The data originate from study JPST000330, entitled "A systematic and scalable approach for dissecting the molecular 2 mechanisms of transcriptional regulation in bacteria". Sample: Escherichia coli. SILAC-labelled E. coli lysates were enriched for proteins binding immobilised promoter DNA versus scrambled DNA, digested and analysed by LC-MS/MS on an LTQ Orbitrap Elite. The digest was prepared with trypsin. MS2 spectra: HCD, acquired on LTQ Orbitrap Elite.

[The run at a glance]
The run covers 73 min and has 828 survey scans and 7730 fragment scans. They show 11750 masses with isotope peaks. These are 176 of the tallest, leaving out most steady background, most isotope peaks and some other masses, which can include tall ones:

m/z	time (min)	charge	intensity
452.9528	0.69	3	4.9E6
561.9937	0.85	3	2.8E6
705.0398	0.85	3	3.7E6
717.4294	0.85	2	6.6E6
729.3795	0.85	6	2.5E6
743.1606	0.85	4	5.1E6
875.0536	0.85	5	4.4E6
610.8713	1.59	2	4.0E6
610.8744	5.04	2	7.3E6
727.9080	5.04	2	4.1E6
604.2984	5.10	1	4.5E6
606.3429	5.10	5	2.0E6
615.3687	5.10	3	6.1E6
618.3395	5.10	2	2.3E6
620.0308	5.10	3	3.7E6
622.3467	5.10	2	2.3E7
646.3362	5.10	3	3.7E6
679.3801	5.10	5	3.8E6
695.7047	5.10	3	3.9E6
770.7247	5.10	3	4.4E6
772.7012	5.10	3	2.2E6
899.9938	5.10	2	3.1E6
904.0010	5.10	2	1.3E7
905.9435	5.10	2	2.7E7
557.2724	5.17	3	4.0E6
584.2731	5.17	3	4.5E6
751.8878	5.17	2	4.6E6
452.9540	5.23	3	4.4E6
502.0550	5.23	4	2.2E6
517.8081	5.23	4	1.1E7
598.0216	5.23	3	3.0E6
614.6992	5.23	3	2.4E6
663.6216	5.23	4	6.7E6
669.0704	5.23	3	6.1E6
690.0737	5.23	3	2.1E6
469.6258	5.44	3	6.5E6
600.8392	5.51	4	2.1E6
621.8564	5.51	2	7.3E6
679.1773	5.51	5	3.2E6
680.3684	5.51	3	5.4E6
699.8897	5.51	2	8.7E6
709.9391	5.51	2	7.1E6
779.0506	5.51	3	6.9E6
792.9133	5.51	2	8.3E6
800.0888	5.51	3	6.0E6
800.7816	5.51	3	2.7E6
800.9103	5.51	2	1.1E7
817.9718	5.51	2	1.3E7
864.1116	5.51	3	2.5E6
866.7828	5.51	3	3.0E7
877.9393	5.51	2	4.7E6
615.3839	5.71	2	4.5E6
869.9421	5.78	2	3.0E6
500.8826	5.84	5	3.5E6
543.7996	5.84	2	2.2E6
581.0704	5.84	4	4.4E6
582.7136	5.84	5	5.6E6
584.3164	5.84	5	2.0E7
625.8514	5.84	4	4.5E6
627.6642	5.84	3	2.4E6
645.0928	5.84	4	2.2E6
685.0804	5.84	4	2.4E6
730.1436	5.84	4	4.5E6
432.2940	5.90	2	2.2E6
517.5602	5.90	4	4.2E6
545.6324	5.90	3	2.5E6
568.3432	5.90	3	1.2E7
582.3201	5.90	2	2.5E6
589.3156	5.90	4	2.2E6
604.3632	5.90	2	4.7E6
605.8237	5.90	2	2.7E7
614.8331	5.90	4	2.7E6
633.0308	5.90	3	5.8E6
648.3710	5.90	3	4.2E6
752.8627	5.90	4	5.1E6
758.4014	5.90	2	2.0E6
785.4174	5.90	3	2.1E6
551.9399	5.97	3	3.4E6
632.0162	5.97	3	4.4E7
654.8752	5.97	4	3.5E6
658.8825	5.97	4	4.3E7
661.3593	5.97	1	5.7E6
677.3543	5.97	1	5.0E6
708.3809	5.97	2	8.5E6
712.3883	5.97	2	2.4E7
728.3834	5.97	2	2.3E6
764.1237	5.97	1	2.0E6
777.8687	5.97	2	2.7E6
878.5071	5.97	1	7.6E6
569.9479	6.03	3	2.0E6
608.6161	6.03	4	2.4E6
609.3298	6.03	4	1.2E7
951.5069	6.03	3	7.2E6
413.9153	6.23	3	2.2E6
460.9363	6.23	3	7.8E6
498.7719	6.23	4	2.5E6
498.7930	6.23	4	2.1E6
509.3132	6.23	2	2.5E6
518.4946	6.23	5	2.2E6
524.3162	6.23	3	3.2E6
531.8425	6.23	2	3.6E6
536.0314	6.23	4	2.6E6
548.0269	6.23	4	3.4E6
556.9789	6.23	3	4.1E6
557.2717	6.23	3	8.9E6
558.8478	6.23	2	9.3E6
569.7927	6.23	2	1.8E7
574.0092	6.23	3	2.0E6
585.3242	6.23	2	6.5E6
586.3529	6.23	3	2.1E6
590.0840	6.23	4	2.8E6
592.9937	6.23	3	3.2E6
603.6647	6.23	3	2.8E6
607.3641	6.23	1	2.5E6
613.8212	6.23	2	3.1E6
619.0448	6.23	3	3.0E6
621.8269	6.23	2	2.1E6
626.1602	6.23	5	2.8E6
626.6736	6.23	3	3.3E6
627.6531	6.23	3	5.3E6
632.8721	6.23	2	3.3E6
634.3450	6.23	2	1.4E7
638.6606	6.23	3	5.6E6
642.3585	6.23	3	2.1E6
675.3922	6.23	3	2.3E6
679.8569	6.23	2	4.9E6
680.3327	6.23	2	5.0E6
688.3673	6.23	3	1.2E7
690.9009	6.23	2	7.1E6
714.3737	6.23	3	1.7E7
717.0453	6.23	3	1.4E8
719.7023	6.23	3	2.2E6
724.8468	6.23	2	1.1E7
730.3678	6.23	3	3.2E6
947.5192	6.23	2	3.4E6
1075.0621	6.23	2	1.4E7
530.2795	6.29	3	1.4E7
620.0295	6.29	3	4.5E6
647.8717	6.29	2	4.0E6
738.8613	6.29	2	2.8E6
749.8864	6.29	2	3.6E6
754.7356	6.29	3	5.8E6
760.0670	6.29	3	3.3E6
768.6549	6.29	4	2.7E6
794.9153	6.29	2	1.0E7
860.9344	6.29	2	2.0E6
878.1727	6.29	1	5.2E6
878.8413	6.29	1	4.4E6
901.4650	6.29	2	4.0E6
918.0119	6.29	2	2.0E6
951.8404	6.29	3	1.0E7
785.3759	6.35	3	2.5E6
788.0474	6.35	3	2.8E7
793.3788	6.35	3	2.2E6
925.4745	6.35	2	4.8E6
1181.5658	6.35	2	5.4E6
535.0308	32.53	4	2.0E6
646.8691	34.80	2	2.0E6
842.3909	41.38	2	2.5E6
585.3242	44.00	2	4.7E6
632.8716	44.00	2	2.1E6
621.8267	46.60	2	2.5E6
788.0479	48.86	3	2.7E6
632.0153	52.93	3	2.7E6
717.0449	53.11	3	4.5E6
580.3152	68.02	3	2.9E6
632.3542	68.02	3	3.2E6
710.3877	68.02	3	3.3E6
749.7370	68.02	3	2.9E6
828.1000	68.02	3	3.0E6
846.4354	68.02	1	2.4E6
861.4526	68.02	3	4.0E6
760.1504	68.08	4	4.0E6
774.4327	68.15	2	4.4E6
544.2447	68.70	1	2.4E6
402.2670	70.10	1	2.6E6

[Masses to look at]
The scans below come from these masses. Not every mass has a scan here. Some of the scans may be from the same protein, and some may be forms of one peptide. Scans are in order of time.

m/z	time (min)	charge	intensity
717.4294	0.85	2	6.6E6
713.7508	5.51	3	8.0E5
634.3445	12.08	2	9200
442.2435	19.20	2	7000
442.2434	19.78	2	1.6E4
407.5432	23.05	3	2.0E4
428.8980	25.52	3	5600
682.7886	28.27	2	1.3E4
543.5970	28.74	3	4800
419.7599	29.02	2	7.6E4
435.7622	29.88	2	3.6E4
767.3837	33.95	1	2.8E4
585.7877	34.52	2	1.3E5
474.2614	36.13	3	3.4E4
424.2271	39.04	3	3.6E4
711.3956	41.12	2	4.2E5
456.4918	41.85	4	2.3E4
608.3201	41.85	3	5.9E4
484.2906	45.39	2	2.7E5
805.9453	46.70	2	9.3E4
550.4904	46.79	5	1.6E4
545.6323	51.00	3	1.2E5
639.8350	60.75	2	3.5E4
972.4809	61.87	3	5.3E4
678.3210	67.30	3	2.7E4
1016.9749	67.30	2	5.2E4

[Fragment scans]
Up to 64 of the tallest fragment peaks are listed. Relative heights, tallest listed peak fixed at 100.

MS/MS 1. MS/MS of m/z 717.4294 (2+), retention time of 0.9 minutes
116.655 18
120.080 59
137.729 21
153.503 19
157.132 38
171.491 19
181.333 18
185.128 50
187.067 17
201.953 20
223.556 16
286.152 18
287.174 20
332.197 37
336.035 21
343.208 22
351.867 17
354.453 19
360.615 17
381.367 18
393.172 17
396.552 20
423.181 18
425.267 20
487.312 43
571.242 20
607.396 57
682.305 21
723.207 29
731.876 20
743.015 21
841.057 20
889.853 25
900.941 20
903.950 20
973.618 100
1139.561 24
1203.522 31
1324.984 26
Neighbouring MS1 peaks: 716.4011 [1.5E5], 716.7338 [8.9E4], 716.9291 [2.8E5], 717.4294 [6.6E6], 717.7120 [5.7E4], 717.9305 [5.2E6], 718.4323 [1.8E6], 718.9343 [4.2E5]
Labelled peaks: y5 = 607.396, y9 = 973.618, y9++ = 487.312, b2 = 185.128, b3 = 332.197, a2 = 157.132, imm. F = 120.080
Proposed peptides:
- LAFEPGVIPELLK[+8.0142], probability 60%

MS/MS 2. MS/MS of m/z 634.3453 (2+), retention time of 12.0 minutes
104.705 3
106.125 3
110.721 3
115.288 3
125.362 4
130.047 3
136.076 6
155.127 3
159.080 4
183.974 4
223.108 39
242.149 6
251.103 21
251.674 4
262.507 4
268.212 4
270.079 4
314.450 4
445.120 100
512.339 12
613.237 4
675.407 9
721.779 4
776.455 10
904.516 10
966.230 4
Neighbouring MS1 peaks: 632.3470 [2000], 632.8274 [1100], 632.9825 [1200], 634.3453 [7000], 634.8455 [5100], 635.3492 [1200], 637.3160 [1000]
Labelled peaks: y1 = 155.127, y2 = 268.212, y4 = 512.339, y5 = 675.407, y6 = 776.455, y7 = 904.516, b2 = 251.103, a2 = 223.108, imm. Y = 136.076
Proposed peptides:
- SYLQTYPFIK[+8.0142], probability 99%

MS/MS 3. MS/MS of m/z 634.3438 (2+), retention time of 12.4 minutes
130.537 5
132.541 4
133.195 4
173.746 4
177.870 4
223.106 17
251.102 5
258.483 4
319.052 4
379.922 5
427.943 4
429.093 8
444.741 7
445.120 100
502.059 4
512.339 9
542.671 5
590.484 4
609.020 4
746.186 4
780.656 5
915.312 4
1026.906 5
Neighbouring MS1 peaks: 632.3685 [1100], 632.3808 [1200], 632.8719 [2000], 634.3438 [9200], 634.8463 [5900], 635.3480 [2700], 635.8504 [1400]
Labelled peaks: y4 = 512.339, b2 = 251.102, a2 = 223.106
Proposed peptides:
- SYLQTYPFIK[+8.0142], probability 35%

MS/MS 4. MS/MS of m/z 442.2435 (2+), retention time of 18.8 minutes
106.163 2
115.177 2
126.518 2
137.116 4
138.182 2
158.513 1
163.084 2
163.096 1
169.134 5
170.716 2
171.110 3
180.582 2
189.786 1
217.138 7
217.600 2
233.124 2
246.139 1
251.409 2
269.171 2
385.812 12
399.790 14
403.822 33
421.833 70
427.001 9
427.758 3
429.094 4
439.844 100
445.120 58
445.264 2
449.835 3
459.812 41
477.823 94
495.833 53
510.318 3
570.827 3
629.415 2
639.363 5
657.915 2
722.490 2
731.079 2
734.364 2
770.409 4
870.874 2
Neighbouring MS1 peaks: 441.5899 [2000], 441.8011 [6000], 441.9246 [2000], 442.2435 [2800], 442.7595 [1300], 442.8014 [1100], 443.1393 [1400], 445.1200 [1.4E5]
Labelled peaks: y2 = 269.171, y5 = 510.318, y6 = 639.363, y7 = 770.409, y1-H2O = 137.116, a2 = 217.138
Proposed peptides:
- LMEAAVNK[+8.0142], probability 65%

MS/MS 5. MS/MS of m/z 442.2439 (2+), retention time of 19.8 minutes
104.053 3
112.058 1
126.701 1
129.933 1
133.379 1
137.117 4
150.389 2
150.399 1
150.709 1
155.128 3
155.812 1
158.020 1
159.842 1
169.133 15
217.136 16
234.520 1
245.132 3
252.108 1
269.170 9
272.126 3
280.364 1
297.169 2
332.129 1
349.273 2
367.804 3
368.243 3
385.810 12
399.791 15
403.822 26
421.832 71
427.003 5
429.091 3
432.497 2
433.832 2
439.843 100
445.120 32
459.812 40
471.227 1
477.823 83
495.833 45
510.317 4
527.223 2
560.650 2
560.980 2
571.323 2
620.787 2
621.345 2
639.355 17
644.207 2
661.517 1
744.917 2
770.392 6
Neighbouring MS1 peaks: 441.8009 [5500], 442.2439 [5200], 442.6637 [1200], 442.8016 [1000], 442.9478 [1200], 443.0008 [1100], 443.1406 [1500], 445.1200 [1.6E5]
Labelled peaks: y1 = 155.128, y2 = 269.170, y3 = 368.243, y5 = 510.317, y6 = 639.355, y7 = 770.392, b2 = 245.132, y1-H2O = 137.117, y6-H2O = 621.345, a2 = 217.136, imm. M = 104.053
Proposed peptides:
- LMEAAVNK[+8.0142], probability 90%

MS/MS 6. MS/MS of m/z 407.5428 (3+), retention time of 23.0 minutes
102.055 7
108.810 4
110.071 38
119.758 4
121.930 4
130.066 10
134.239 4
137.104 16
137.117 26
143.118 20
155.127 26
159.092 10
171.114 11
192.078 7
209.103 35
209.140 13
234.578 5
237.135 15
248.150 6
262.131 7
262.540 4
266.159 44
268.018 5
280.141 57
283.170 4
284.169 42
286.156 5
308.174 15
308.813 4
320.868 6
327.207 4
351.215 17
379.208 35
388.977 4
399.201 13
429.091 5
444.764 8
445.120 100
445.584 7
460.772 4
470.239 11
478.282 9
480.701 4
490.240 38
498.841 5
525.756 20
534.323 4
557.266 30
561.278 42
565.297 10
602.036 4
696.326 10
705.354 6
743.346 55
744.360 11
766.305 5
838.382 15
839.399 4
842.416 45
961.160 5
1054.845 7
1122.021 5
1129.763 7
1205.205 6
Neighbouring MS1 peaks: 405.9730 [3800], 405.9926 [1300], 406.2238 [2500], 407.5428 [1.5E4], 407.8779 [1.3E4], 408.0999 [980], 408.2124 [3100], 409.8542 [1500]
Labelled peaks: y1 = 155.127, y2 = 284.169, y3 = 399.201, y4 = 470.239, y5 = 557.266, y6 = 743.346, y7 = 842.416, y8++ = 490.240, y9++ = 525.756, y10++ = 561.278, b2 = 171.114, b4 = 379.208, b5 = 478.282, y1-H2O = 137.117, y2-H2O = 266.159, a2 = 143.118, a4 = 351.215, AH internal = 209.103, HV-CO internal = 209.140, HV internal = 237.135, AAH internal = 280.141, VW internal = 286.156, AHV internal = 308.174, imm. E = 102.055, imm. H = 110.071, imm. W = 159.092
Proposed peptides:
- VAAHVWSADEK[+8.0142], probability 99%

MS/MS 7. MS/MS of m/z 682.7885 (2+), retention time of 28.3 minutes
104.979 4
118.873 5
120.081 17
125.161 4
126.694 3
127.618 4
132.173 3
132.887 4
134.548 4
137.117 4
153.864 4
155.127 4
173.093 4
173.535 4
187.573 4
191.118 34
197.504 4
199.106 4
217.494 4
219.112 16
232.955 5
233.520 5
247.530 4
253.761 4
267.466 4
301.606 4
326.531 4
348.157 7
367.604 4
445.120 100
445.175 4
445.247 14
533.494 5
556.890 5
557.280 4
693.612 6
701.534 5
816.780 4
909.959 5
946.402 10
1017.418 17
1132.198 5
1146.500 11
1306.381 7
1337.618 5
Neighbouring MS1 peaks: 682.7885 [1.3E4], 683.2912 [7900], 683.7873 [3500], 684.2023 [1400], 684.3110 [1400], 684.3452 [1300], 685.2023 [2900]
Labelled peaks: y1 = 155.127, y4 = 557.280, y7 = 946.402, y8 = 1017.418, b2 = 219.112, b3 = 348.157, y1-H2O = 137.117, a2 = 191.118, imm. F = 120.081
Proposed peptides:
- AFEADC[+57.0215]NC[+57.0215]ELK[+8.0142], probability 99%

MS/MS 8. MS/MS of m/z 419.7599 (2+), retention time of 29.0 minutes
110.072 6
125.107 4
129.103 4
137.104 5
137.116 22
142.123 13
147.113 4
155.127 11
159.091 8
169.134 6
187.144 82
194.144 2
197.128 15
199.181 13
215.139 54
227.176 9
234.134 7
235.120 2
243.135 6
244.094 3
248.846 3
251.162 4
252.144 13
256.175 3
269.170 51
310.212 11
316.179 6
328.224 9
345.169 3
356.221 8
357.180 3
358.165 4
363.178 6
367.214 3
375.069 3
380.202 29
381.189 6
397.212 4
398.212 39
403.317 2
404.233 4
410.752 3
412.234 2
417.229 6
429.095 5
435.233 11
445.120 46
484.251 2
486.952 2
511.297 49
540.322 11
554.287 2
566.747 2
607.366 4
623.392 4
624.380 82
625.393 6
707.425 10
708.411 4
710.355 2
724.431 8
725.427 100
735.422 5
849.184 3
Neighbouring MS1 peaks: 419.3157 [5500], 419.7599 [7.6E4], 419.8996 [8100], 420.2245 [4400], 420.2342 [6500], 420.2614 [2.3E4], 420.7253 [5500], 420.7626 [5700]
Labelled peaks: y1 = 155.127, y2 = 269.170, y3 = 398.212, y4 = 511.297, y5 = 624.380, y6 = 725.427, b2 = 215.139, b3 = 328.224, y1-H2O = 137.116, y2-H2O = 251.162, y2-NH3 = 252.144, y3-H2O = 380.202, y3-NH3 = 381.189, y6-H2O = 707.425, b2-H2O = 197.128, b3-H2O = 310.212, a2 = 187.144, prec-H2O++ = 410.752, LI-CO internal = 199.181, LI internal = 227.176, IE internal = 243.135, EN internal = 244.094, LIE internal = 356.221, IEN internal = 357.180
Proposed peptides:
- ITLIENK[+8.0142], probability 99%

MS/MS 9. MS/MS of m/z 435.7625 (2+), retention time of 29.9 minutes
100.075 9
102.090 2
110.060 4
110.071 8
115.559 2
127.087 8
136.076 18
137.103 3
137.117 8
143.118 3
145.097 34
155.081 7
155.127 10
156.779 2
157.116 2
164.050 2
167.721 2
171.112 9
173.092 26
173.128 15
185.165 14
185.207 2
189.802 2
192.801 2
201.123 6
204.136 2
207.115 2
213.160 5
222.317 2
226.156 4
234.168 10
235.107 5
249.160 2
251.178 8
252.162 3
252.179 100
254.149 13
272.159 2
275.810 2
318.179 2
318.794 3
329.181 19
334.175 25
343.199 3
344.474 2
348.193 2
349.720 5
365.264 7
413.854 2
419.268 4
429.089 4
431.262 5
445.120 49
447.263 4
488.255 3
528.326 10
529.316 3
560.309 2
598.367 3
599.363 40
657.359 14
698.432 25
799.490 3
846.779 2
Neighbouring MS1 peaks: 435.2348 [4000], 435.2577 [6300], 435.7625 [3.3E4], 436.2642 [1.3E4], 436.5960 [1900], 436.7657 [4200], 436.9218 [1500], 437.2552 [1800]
Labelled peaks: y1 = 155.127, y2 = 252.179, y3 = 365.264, y4 = 528.326, y5 = 599.363, y6 = 698.432, y6++ = 349.720, b2 = 173.092, b3 = 272.159, b4 = 343.199, y1-H2O = 137.117, y2-H2O = 234.168, b2-H2O = 155.081, b3-H2O = 254.149, b5-H2O = 488.255, a2 = 145.097, VA-CO internal = 143.118, VA internal = 171.112, TV-CO internal = 173.128, TV internal = 201.123, AY-CO internal = 207.115, AY internal = 235.107, VAY internal = 334.175, AYI internal = 348.193, imm. Y = 136.076
Proposed peptides:
- ATVAYIPK[+8.0142], probability 99%

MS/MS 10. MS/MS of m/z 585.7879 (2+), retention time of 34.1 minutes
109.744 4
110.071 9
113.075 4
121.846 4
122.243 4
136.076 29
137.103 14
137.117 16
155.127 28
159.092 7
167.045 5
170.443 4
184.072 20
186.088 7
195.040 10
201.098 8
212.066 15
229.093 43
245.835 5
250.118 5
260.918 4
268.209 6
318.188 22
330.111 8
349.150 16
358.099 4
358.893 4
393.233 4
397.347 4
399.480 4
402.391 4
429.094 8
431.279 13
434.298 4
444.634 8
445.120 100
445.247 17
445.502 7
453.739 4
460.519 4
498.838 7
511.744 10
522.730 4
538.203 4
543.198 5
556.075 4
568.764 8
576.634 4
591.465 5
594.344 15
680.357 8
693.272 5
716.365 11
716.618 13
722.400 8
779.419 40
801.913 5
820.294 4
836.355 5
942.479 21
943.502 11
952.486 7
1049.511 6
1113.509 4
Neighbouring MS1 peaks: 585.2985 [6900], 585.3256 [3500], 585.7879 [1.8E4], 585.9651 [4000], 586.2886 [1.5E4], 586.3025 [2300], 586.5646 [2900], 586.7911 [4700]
Labelled peaks: y1 = 155.127, y2 = 318.188, y3 = 431.279, y4 = 594.344, y5 = 722.400, y6 = 779.419, y7 = 942.479, b2 = 229.093, y1-H2O = 137.117, b2-NH3 = 212.066, b7-NH3 = 836.355, a2 = 201.098, YGQ internal = 349.150, imm. Y = 136.076
Proposed peptides:
- NNYGQYLYK[+8.0142], probability 99%

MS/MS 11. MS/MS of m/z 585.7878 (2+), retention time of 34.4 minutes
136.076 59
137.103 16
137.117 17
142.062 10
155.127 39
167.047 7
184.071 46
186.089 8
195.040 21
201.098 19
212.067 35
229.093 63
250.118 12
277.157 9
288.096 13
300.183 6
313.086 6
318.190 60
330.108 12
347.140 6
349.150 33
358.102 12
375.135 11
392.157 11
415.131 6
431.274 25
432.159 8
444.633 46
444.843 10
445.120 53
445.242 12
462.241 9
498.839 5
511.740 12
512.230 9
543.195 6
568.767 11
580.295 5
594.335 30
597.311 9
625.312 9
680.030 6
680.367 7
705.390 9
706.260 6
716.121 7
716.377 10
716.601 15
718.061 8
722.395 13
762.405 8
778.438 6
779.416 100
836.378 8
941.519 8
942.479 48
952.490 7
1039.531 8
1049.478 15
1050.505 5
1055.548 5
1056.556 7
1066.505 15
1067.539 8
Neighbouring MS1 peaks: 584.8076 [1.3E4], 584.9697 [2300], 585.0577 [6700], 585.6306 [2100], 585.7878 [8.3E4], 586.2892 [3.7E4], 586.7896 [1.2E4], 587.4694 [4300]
The same precursor as scan 10 and at about the same time. Shared peaks include that scan's b2, y1, y2, y3, y4, y5, y6 and y7.
Labelled peaks: y1 = 155.127, y2 = 318.190, y3 = 431.274, y4 = 594.335, y5 = 722.395, y6 = 779.416, y7 = 942.479, b2 = 229.093, b3 = 392.157, y1-H2O = 137.117, b2-NH3 = 212.067, a2 = 201.098, GQ internal = 186.089, YGQ internal = 349.150, imm. Y = 136.076
Proposed peptides:
- NNYGQYLYK[+8.0142], probability 99%

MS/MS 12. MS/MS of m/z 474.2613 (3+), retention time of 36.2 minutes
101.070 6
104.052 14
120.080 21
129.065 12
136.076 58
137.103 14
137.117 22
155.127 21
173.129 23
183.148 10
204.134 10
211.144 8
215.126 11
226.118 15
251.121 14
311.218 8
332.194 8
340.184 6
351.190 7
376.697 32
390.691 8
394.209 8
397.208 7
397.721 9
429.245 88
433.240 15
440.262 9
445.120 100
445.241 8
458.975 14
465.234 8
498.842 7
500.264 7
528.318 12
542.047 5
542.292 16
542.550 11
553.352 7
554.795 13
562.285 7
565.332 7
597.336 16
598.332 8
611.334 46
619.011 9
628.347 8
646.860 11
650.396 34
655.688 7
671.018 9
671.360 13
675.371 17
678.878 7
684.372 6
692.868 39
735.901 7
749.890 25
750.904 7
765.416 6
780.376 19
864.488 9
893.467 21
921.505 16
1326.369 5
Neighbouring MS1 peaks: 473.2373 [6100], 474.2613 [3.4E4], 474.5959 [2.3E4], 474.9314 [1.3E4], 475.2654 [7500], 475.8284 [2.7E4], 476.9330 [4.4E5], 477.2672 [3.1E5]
Labelled peaks: y2 = 204.134, y3 = 332.194, y4 = 429.245, y4++ = 215.126, y5 = 528.318, y10++ = 565.332, y11++ = 646.860, y12++ = 675.371, b2 = 129.065, b7 = 780.376, b7++ = 390.691, b8 = 893.467, a2 = 101.070, imm. F = 120.080, imm. Y = 136.076
Proposed peptides:
- AGYARNFLVPQGK, probability 99%

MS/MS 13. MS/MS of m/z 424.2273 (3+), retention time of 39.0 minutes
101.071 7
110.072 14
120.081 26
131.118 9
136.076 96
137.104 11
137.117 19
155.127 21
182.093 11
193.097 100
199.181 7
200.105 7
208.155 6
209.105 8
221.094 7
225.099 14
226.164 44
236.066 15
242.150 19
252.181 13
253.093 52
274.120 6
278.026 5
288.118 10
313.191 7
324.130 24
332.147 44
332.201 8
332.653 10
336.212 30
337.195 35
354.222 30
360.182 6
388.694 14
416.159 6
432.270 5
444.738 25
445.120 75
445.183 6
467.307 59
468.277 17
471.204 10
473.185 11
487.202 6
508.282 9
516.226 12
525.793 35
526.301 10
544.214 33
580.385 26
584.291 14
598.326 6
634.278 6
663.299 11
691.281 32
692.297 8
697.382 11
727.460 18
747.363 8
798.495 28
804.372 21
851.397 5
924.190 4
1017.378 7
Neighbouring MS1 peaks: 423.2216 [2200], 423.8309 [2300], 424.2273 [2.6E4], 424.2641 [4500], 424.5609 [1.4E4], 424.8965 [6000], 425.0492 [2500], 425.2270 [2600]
Labelled peaks: y1 = 155.127, y2 = 226.164, y3 = 354.222, y4 = 467.307, y5 = 580.385, y6 = 727.460, y7 = 798.495, y8++ = 468.277, y9++ = 525.793, b2 = 221.094, b5 = 544.214, b6 = 691.281, b7 = 804.372, y1-H2O = 137.117, y2-H2O = 208.155, y3-H2O = 336.212, y3-NH3 = 337.195, y10-H2O++ = 598.326, a2 = 193.097, QA internal = 200.105, HA internal = 209.105, DH-CO internal = 225.099, LQ internal = 242.150, DH internal = 253.093, DHA internal = 324.130, YDH internal = 416.159, imm. Q = 101.071, imm. H = 110.072, imm. F = 120.081, imm. Y = 136.076
Proposed peptides:
- GYDHAFLLQAK[+8.0142], probability 99%

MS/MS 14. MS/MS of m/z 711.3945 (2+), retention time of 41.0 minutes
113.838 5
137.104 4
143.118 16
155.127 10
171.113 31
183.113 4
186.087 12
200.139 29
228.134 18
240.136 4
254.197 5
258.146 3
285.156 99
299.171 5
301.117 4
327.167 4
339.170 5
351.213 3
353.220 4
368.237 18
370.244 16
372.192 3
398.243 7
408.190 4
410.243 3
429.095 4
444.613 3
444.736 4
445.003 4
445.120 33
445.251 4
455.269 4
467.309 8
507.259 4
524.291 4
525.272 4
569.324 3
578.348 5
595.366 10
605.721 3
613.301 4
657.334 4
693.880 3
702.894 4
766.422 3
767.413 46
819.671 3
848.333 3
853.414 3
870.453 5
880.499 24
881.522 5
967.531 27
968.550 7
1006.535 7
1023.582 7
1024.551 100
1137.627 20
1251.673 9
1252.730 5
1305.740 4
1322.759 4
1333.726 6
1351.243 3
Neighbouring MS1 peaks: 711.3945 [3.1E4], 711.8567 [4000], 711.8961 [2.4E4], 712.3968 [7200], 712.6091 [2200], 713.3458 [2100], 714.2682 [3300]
Labelled peaks: y1 = 155.127, y2 = 254.197, y3 = 368.237, y4 = 467.309, y5 = 595.366, y7 = 767.413, y8 = 880.499, y9 = 967.531, y10 = 1024.551, y11 = 1137.627, y11++ = 569.324, y12 = 1251.673, b2 = 171.113, b3 = 285.156, b4 = 398.243, b5 = 455.269, y3-NH3 = 351.213, y5-NH3 = 578.348, y10-H2O = 1006.535, b6-H2O = 524.291, b6-NH3 = 525.272, a2 = 143.118, a4 = 370.244, prec-NH3++ = 702.894, AN internal = 186.087, NL-CO internal = 200.139, NL internal = 228.134, LGS-H2O internal = 240.136, LGS internal = 258.146, ANL internal = 299.171, GDQ internal = 301.117
Proposed peptides:
- VANLGSLGDQVNVK[+8.0142], probability 99%

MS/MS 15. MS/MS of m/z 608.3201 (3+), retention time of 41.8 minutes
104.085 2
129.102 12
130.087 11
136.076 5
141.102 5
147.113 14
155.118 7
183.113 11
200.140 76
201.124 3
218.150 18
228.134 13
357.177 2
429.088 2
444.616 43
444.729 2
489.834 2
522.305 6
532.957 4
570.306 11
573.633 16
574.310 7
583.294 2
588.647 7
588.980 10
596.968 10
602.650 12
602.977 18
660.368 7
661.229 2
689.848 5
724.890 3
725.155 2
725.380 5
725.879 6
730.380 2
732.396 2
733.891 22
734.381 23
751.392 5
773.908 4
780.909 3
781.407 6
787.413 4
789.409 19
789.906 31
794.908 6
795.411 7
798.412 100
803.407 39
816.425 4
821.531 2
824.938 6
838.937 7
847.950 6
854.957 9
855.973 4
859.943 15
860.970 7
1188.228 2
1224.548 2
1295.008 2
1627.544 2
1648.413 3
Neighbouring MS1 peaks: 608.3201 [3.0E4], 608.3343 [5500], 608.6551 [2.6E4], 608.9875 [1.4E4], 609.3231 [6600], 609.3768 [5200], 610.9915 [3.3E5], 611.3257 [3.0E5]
Labelled peaks: y1 = 147.113, y2 = 218.150, y9++ = 522.305, y12++ = 733.891, y13++ = 798.412, y14++ = 854.957, y14+++ = 570.306, b2 = 228.134, b3 = 357.177, b13++ = 803.407, y1-H2O = 129.102, y1-NH3 = 130.087, y2-NH3 = 201.124, y12-H2O++ = 724.890, y12-NH3++ = 725.380, y13-H2O++ = 789.409, y13-NH3++ = 789.906, b12-NH3++ = 730.380, a2 = 200.140, prec-NH3+++ = 602.650, y12-NH3++ M+1 = 725.879
Proposed peptides:
- NIEFFEARRAELEAK, probability 99%

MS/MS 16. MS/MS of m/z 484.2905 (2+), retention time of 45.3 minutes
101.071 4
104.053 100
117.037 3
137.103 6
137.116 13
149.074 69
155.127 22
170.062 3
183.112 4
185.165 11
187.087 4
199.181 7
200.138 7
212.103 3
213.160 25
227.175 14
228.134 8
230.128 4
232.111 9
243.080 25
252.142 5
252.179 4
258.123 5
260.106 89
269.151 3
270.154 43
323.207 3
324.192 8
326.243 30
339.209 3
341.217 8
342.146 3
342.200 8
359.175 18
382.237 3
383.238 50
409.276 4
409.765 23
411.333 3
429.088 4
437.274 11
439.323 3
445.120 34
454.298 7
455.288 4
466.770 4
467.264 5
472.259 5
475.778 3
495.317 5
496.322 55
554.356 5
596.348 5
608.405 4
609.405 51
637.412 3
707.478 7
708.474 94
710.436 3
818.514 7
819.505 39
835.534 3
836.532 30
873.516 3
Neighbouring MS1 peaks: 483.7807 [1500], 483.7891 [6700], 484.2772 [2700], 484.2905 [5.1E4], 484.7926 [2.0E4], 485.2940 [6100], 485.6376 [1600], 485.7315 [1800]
Labelled peaks: y1 = 155.127, y2 = 270.154, y3 = 383.238, y4 = 496.322, y5 = 609.405, y6 = 708.474, y7 = 836.532, b2 = 260.106, b3 = 359.175, b4 = 472.259, y1-H2O = 137.116, y2-H2O = 252.142, y7-NH3 = 819.505, y7-H2O++ = 409.765, b2-NH3 = 243.080, b3-NH3 = 342.146, a2 = 232.111, prec-NH3++ = 475.778, VI-CO internal = 185.165, IL-CO internal = 199.181, QV-CO internal = 200.138, VI internal = 213.160, IL internal = 227.175, QV internal = 228.134, VIL internal = 326.243, QVI internal = 341.217, LLD internal = 342.200, ILLD internal = 455.288, imm. Q = 101.071, imm. M = 104.053
Proposed peptides:
- MQVILLDK[+8.0142], probability 99%

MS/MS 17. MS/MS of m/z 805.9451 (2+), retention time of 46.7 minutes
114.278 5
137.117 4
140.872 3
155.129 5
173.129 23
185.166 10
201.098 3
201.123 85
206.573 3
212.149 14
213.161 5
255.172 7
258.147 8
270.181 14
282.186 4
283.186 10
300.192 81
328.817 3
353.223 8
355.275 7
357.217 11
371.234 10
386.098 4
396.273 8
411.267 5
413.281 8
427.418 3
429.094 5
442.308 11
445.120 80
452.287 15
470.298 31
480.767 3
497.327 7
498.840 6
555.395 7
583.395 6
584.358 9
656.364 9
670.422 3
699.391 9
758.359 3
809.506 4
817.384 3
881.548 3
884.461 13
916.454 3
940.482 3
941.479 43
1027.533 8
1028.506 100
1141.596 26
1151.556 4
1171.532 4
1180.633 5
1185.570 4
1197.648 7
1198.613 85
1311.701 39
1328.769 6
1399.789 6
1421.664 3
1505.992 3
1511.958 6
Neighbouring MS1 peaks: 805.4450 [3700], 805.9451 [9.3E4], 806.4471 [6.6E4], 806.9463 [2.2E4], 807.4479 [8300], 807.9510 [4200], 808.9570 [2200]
Labelled peaks: y1 = 155.129, y2 = 212.149, y3 = 283.186, y4 = 396.273, y5 = 497.327, y6 = 584.358, y9 = 884.461, y10 = 941.479, y11 = 1028.506, y12 = 1141.596, y13 = 1198.613, y14 = 1311.701, y14++ = 656.364, b2 = 201.123, b3 = 300.192, b4 = 413.281, b5 = 470.298, b7 = 670.422, b11 = 1027.533, y1-H2O = 137.117, b3-H2O = 282.186, b5-H2O = 452.287, a2 = 173.129, LV-CO internal = 185.166, LV internal = 213.161, GIS internal = 258.147, VLG internal = 270.181
Proposed peptides:
- SLVLGISGGQDSTLAGK[+8.0142], probability 99%

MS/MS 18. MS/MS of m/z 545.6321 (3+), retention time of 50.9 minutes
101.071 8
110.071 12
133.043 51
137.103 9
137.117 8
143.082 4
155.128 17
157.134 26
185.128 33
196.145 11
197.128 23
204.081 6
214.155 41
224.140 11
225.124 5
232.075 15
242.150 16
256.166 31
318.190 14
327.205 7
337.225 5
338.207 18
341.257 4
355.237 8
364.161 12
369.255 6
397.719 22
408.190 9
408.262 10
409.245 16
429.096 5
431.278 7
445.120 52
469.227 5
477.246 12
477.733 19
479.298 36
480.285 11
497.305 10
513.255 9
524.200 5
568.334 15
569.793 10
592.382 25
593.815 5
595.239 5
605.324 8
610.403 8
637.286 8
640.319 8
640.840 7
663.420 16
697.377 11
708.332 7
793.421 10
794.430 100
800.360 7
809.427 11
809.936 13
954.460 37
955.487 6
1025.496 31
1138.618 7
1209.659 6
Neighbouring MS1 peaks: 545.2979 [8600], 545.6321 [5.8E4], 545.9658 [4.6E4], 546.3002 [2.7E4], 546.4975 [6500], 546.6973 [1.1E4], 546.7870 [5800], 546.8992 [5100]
Labelled peaks: y1 = 155.128, y2 = 318.190, y3 = 431.278, y4 = 568.334, y5 = 697.377, y6 = 794.430, y6++ = 397.719, y7 = 954.460, y7++ = 477.733, y8 = 1025.496, y8++ = 513.255, y9++ = 569.793, y10++ = 605.324, y11++ = 640.840, b2 = 242.150, b3 = 355.237, b5 = 497.305, b6 = 610.403, y1-H2O = 137.117, y7-NH3++ = 469.227, b2-H2O = 224.140, b2-NH3 = 225.124, b3-H2O = 337.225, b3-NH3 = 338.207, b4-H2O = 408.262, b4-NH3 = 409.245, b5-H2O = 479.298, b5-NH3 = 480.285, b6-H2O = 592.382, b7-H2O = 663.420, b11-H2O++ = 593.815, a1 = 101.071, a2 = 214.155, AA internal = 143.082, LA-CO internal = 157.134, LA internal = 185.128, AC[+57.0215]-CO internal = 204.081, AC[+57.0215] internal = 232.075, LAA internal = 256.166, AALA internal = 327.205, PEH internal = 364.161, PEHL internal = 477.246, imm. H = 110.071, imm. C(cam) = 133.043
Proposed peptides:
- QLLAALAC[+57.0215]PEHLYK[+8.0142], probability 99%

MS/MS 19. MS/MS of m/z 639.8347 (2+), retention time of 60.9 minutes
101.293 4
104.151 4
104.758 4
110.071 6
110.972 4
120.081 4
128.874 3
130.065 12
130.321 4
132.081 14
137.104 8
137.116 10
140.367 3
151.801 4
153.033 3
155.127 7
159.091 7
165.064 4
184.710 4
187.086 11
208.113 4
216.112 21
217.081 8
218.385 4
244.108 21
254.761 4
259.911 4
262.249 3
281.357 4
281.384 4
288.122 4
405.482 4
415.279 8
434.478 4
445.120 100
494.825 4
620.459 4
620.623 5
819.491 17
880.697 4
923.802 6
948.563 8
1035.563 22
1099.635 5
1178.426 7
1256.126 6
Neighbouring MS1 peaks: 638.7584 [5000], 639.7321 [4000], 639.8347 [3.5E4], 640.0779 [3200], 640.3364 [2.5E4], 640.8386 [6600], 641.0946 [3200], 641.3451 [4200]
Labelled peaks: y1 = 155.127, y3 = 415.279, y7 = 819.491, y9 = 1035.563, b2 = 244.108, y1-H2O = 137.116, a2 = 216.112, imm. F = 120.081, imm. W = 159.091
Proposed peptides:
- GWSEAYGLFLK[+8.0142], probability 55%

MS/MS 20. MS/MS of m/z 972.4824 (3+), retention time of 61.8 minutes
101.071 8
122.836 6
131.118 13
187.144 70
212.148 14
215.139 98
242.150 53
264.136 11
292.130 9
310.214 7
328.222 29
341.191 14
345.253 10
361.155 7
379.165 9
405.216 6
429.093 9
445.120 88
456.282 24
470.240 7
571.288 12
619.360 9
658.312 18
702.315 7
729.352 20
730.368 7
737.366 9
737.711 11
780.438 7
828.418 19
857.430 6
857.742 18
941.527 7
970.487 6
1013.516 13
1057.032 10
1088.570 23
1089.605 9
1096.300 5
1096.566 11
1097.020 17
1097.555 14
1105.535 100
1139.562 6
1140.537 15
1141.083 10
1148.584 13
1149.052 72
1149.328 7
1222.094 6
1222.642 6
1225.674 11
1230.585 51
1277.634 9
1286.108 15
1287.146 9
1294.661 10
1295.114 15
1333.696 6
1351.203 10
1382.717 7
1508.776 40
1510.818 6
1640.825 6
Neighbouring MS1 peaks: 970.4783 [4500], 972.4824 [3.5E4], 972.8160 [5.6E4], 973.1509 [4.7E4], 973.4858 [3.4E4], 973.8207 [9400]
Labelled peaks: y2 = 212.148, y3 = 341.191, y4 = 470.240, y5 = 571.288, y6 = 658.312, y7 = 729.352, y8 = 828.418, y10 = 1088.570, y13 = 1508.776, y20++ = 1105.535, y21++ = 1149.052, y22++ = 1230.585, b2 = 215.139, b3 = 328.222, b4 = 456.282, y20-NH3++ = 1097.020, y21-NH3++ = 1140.537, y23-NH3++ = 1286.108, b3-H2O = 310.214, a2 = 187.144, LQ internal = 242.150, QY-CO internal = 264.136, QY internal = 292.130, LQY internal = 405.216, imm. Q = 101.071
Proposed peptides:
- TLLQYSPSSTNSQPWHFIVASTEEGK[+8.0142], probability 99%

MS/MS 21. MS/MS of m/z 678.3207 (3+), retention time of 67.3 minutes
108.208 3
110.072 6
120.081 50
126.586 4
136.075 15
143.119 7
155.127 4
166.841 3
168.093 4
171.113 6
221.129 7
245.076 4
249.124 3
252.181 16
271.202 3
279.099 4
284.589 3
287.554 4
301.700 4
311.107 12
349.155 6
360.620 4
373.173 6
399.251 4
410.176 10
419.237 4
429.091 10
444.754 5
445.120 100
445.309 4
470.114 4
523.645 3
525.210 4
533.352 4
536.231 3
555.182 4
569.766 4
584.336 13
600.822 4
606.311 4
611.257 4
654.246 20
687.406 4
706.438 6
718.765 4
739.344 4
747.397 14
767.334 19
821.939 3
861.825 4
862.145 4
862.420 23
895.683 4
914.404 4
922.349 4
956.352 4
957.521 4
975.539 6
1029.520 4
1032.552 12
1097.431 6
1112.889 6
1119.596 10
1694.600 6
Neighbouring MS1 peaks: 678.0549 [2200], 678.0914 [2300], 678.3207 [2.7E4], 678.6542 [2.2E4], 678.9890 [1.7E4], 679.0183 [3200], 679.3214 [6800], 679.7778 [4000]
Labelled peaks: y1 = 155.127, y2 = 252.181, y3 = 399.251, y5 = 584.336, y6 = 747.397, y7 = 862.420, b2 = 311.107, b3 = 410.176, b4 = 525.210, b5 = 654.246, b6 = 767.334, b7 = 914.404, YAN internal = 349.155, SGLD internal = 373.173, imm. F = 120.081, imm. Y = 136.075
Proposed peptides:
- M[+15.9949]YVDEIFSGLDYANFPK[+8.0142], probability 99%

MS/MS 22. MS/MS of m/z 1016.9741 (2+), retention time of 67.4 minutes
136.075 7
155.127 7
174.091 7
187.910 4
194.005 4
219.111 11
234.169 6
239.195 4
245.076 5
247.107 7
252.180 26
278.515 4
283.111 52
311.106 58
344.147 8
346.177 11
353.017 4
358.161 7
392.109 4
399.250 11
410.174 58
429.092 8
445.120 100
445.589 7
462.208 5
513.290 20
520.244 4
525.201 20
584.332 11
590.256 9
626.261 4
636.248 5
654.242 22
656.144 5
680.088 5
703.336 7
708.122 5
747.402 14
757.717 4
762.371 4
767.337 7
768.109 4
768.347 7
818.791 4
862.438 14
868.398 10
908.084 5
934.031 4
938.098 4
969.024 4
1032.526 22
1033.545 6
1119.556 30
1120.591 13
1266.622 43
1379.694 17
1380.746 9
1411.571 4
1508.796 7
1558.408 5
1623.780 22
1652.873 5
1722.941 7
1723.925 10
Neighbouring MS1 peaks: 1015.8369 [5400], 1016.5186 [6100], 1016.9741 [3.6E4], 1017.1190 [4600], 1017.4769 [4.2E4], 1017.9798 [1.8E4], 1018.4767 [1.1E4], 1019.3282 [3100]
Same neutral mass as scan 21, in a different charge state and at about the same time. Shared peaks include scan 21's b4, b5, b6, y1, y2, y3, y5 and y6.
Labelled peaks: y1 = 155.127, y2 = 252.180, y3 = 399.250, y4 = 513.290, y5 = 584.332, y6 = 747.402, y9 = 1032.526, y10 = 1119.556, y11 = 1266.622, y12 = 1379.694, y14 = 1623.780, b2 = 311.106, b3 = 410.174, b4 = 525.201, b5 = 654.242, b6 = 767.337, y2-H2O = 234.169, b2-CH4SO = 247.107, b3-CH4SO = 346.177, a2 = 283.111, DE internal = 245.076, VDE internal = 344.147, DEI internal = 358.161, imm. Y = 136.075
Proposed peptides:
- M[+15.9949]YVDEIFSGLDYANFPK[+8.0142], probability 99%

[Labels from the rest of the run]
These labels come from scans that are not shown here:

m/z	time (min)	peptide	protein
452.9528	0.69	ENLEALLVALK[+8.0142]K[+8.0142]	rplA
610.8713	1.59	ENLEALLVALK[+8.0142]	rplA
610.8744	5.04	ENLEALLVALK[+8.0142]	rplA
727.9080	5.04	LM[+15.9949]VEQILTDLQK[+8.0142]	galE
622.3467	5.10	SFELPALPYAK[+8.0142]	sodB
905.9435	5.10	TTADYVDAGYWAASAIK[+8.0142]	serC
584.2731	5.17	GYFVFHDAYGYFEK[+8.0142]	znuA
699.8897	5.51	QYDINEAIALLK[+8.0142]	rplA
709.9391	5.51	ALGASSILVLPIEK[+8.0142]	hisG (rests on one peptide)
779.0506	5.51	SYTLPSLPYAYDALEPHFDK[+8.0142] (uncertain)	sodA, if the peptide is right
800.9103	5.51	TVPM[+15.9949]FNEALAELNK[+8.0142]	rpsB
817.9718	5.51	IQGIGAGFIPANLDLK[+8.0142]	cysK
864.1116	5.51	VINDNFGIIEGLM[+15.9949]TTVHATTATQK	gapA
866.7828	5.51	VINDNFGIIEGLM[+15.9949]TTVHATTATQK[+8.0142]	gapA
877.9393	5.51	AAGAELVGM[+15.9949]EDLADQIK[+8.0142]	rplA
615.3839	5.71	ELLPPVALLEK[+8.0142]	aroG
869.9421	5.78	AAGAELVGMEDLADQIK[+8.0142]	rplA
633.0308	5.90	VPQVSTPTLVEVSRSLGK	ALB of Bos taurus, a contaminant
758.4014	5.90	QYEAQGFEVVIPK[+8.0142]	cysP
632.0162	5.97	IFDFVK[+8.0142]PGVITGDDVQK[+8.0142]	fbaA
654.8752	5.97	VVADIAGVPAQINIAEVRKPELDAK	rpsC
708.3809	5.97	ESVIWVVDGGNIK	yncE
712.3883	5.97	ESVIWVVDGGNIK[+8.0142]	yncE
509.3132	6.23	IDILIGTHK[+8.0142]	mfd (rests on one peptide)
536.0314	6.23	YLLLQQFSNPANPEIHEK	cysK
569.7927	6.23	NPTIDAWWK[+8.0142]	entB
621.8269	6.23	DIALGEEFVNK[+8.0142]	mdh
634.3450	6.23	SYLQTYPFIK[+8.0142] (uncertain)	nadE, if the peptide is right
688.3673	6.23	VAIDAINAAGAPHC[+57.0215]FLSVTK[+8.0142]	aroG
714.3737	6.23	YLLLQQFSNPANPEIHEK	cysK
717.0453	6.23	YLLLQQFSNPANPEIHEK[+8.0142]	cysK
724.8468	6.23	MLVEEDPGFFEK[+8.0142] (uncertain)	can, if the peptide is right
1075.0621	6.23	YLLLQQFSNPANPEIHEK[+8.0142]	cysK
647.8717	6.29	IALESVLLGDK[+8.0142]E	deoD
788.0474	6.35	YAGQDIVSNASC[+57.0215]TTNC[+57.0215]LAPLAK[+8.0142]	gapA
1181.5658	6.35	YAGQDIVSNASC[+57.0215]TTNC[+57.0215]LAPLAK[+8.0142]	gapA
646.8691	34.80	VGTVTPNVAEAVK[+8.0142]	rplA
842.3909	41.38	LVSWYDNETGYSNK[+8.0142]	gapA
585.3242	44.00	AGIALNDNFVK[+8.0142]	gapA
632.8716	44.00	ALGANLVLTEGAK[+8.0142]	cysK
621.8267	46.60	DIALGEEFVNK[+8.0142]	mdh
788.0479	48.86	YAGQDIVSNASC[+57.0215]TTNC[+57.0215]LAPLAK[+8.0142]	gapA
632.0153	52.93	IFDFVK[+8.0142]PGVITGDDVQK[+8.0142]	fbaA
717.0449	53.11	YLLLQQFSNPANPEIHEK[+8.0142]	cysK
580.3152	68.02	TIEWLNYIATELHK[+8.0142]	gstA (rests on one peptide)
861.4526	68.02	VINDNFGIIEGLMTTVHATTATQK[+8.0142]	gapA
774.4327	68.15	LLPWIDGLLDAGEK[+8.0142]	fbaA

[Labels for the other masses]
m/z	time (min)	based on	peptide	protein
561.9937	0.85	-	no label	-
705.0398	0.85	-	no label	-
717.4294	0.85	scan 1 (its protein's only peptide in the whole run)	LAFEPGVIPELLK[+8.0142] (uncertain)	hisB, if the peptide is right (rests on one peptide)
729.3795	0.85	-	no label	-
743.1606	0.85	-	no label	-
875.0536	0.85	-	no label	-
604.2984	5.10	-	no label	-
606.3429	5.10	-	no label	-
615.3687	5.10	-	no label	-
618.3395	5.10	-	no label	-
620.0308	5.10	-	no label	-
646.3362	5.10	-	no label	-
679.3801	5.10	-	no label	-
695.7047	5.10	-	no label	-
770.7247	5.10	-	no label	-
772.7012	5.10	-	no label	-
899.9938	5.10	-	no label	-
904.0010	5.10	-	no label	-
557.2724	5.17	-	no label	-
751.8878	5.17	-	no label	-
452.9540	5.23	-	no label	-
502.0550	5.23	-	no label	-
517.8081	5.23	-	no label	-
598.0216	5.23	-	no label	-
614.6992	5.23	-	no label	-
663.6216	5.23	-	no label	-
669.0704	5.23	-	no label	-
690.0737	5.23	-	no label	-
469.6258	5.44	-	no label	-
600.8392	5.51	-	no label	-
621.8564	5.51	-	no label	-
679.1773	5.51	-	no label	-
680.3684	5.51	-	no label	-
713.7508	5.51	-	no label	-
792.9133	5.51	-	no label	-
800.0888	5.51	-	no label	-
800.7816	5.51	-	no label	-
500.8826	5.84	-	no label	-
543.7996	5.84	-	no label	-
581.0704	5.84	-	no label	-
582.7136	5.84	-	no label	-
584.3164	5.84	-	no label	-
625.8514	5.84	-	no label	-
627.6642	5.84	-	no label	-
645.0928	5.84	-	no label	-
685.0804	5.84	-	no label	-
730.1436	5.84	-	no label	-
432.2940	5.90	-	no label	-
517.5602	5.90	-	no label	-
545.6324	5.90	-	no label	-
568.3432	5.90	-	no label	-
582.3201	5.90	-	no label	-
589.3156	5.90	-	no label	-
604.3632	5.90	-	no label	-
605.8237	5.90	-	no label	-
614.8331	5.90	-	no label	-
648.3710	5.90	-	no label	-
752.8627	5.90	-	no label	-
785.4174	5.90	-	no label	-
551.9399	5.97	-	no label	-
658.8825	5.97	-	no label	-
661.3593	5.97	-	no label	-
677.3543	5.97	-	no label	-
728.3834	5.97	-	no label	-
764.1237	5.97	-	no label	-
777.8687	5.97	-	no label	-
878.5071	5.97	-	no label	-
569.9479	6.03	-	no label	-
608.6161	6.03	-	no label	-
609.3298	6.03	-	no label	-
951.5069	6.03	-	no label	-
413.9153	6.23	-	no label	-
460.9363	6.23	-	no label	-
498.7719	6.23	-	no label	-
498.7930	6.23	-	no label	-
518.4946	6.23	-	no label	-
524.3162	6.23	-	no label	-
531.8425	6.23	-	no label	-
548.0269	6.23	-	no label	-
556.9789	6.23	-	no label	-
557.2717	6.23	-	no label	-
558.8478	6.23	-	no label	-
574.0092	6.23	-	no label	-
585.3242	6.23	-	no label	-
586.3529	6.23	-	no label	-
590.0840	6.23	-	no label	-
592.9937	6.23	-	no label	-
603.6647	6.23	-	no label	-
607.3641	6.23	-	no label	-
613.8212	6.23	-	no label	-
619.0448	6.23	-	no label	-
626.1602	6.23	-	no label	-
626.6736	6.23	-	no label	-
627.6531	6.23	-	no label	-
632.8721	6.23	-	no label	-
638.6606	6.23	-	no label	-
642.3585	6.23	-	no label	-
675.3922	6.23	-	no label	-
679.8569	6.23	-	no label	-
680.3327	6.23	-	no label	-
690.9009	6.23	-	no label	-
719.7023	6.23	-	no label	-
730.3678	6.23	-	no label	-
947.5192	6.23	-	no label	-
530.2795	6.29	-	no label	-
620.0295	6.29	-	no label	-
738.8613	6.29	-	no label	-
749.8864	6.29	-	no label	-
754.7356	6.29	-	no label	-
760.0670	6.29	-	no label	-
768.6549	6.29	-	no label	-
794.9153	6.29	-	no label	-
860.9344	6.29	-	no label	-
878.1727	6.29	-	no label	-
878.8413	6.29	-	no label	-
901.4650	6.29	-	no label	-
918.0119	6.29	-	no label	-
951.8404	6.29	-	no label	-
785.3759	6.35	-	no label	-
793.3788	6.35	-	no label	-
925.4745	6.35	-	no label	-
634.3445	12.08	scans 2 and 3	SYLQTYPFIK[+8.0142]	nadE
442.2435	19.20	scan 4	LMEAAVNK[+8.0142] (uncertain)	rfbA, if the peptide is right
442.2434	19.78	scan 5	LMEAAVNK[+8.0142]	rfbA
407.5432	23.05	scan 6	VAAHVWSADEK[+8.0142]	galM
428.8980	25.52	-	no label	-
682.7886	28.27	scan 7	AFEADC[+57.0215]NC[+57.0215]ELK[+8.0142]	thiB
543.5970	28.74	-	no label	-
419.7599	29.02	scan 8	ITLIENK[+8.0142]	folE
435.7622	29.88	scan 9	ATVAYIPK[+8.0142]	folE
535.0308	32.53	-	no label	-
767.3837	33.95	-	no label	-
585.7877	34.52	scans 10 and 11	NNYGQYLYK[+8.0142]	rfbA
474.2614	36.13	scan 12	AGYARNFLVPQGK	rplI
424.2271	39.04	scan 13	GYDHAFLLQAK[+8.0142]	galM
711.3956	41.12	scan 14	VANLGSLGDQVNVK[+8.0142]	rplI
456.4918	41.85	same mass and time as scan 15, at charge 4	NIEFFEARRAELEAK	rplI
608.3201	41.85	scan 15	NIEFFEARRAELEAK	rplI
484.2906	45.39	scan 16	MQVILLDK[+8.0142]	rplI
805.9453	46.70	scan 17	SLVLGISGGQDSTLAGK[+8.0142]	nadE
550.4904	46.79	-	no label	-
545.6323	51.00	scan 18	QLLAALAC[+57.0215]PEHLYK[+8.0142]	nadE
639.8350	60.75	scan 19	GWSEAYGLFLK[+8.0142] (uncertain)	thiB, if the peptide is right
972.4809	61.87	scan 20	TLLQYSPSSTNSQPWHFIVASTEEGK[+8.0142]	nfsB
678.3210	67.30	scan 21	M[+15.9949]YVDEIFSGLDYANFPK[+8.0142]	folE
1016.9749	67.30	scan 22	M[+15.9949]YVDEIFSGLDYANFPK[+8.0142]	folE
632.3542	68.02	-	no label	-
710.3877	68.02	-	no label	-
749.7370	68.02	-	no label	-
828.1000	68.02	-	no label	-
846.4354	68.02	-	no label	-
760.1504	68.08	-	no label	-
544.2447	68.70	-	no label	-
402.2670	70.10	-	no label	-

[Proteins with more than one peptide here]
- Scans 2, 17 and 18: 3 peptides of NH(3)-dependent NAD(+) synthetase (nadE, P18843). These scans cover residues 32-58 and 194-207 of its 275 residues. Scan 3 may belong here too.
- Scans 5, 10 and 11: 2 peptides of Glucose-1-phosphate thymidylyltransferase 1 (rfbA, P37744). These scans cover residues 122-129 and 279-287 of its 293 residues. Scan 4 may belong here too.
- Scans 6 and 13: 2 peptides of Aldose 1-epimerase (galM, P0A9C3). These scans cover residues 243-253 and 259-269 of its 346 residues.
- Scans 8, 9, 21 and 22: 3 peptides of GTP cyclohydrolase 1 (folE, P0A6T7). These scans cover residues 70-93 and 122-129 of its 222 residues.
- Scans 12, 14, 15 and 16: 4 peptides of Large ribosomal subunit protein bL9 (rplI, P0A7R3). These scans cover residues 1-35 and 43-57 of its 149 residues.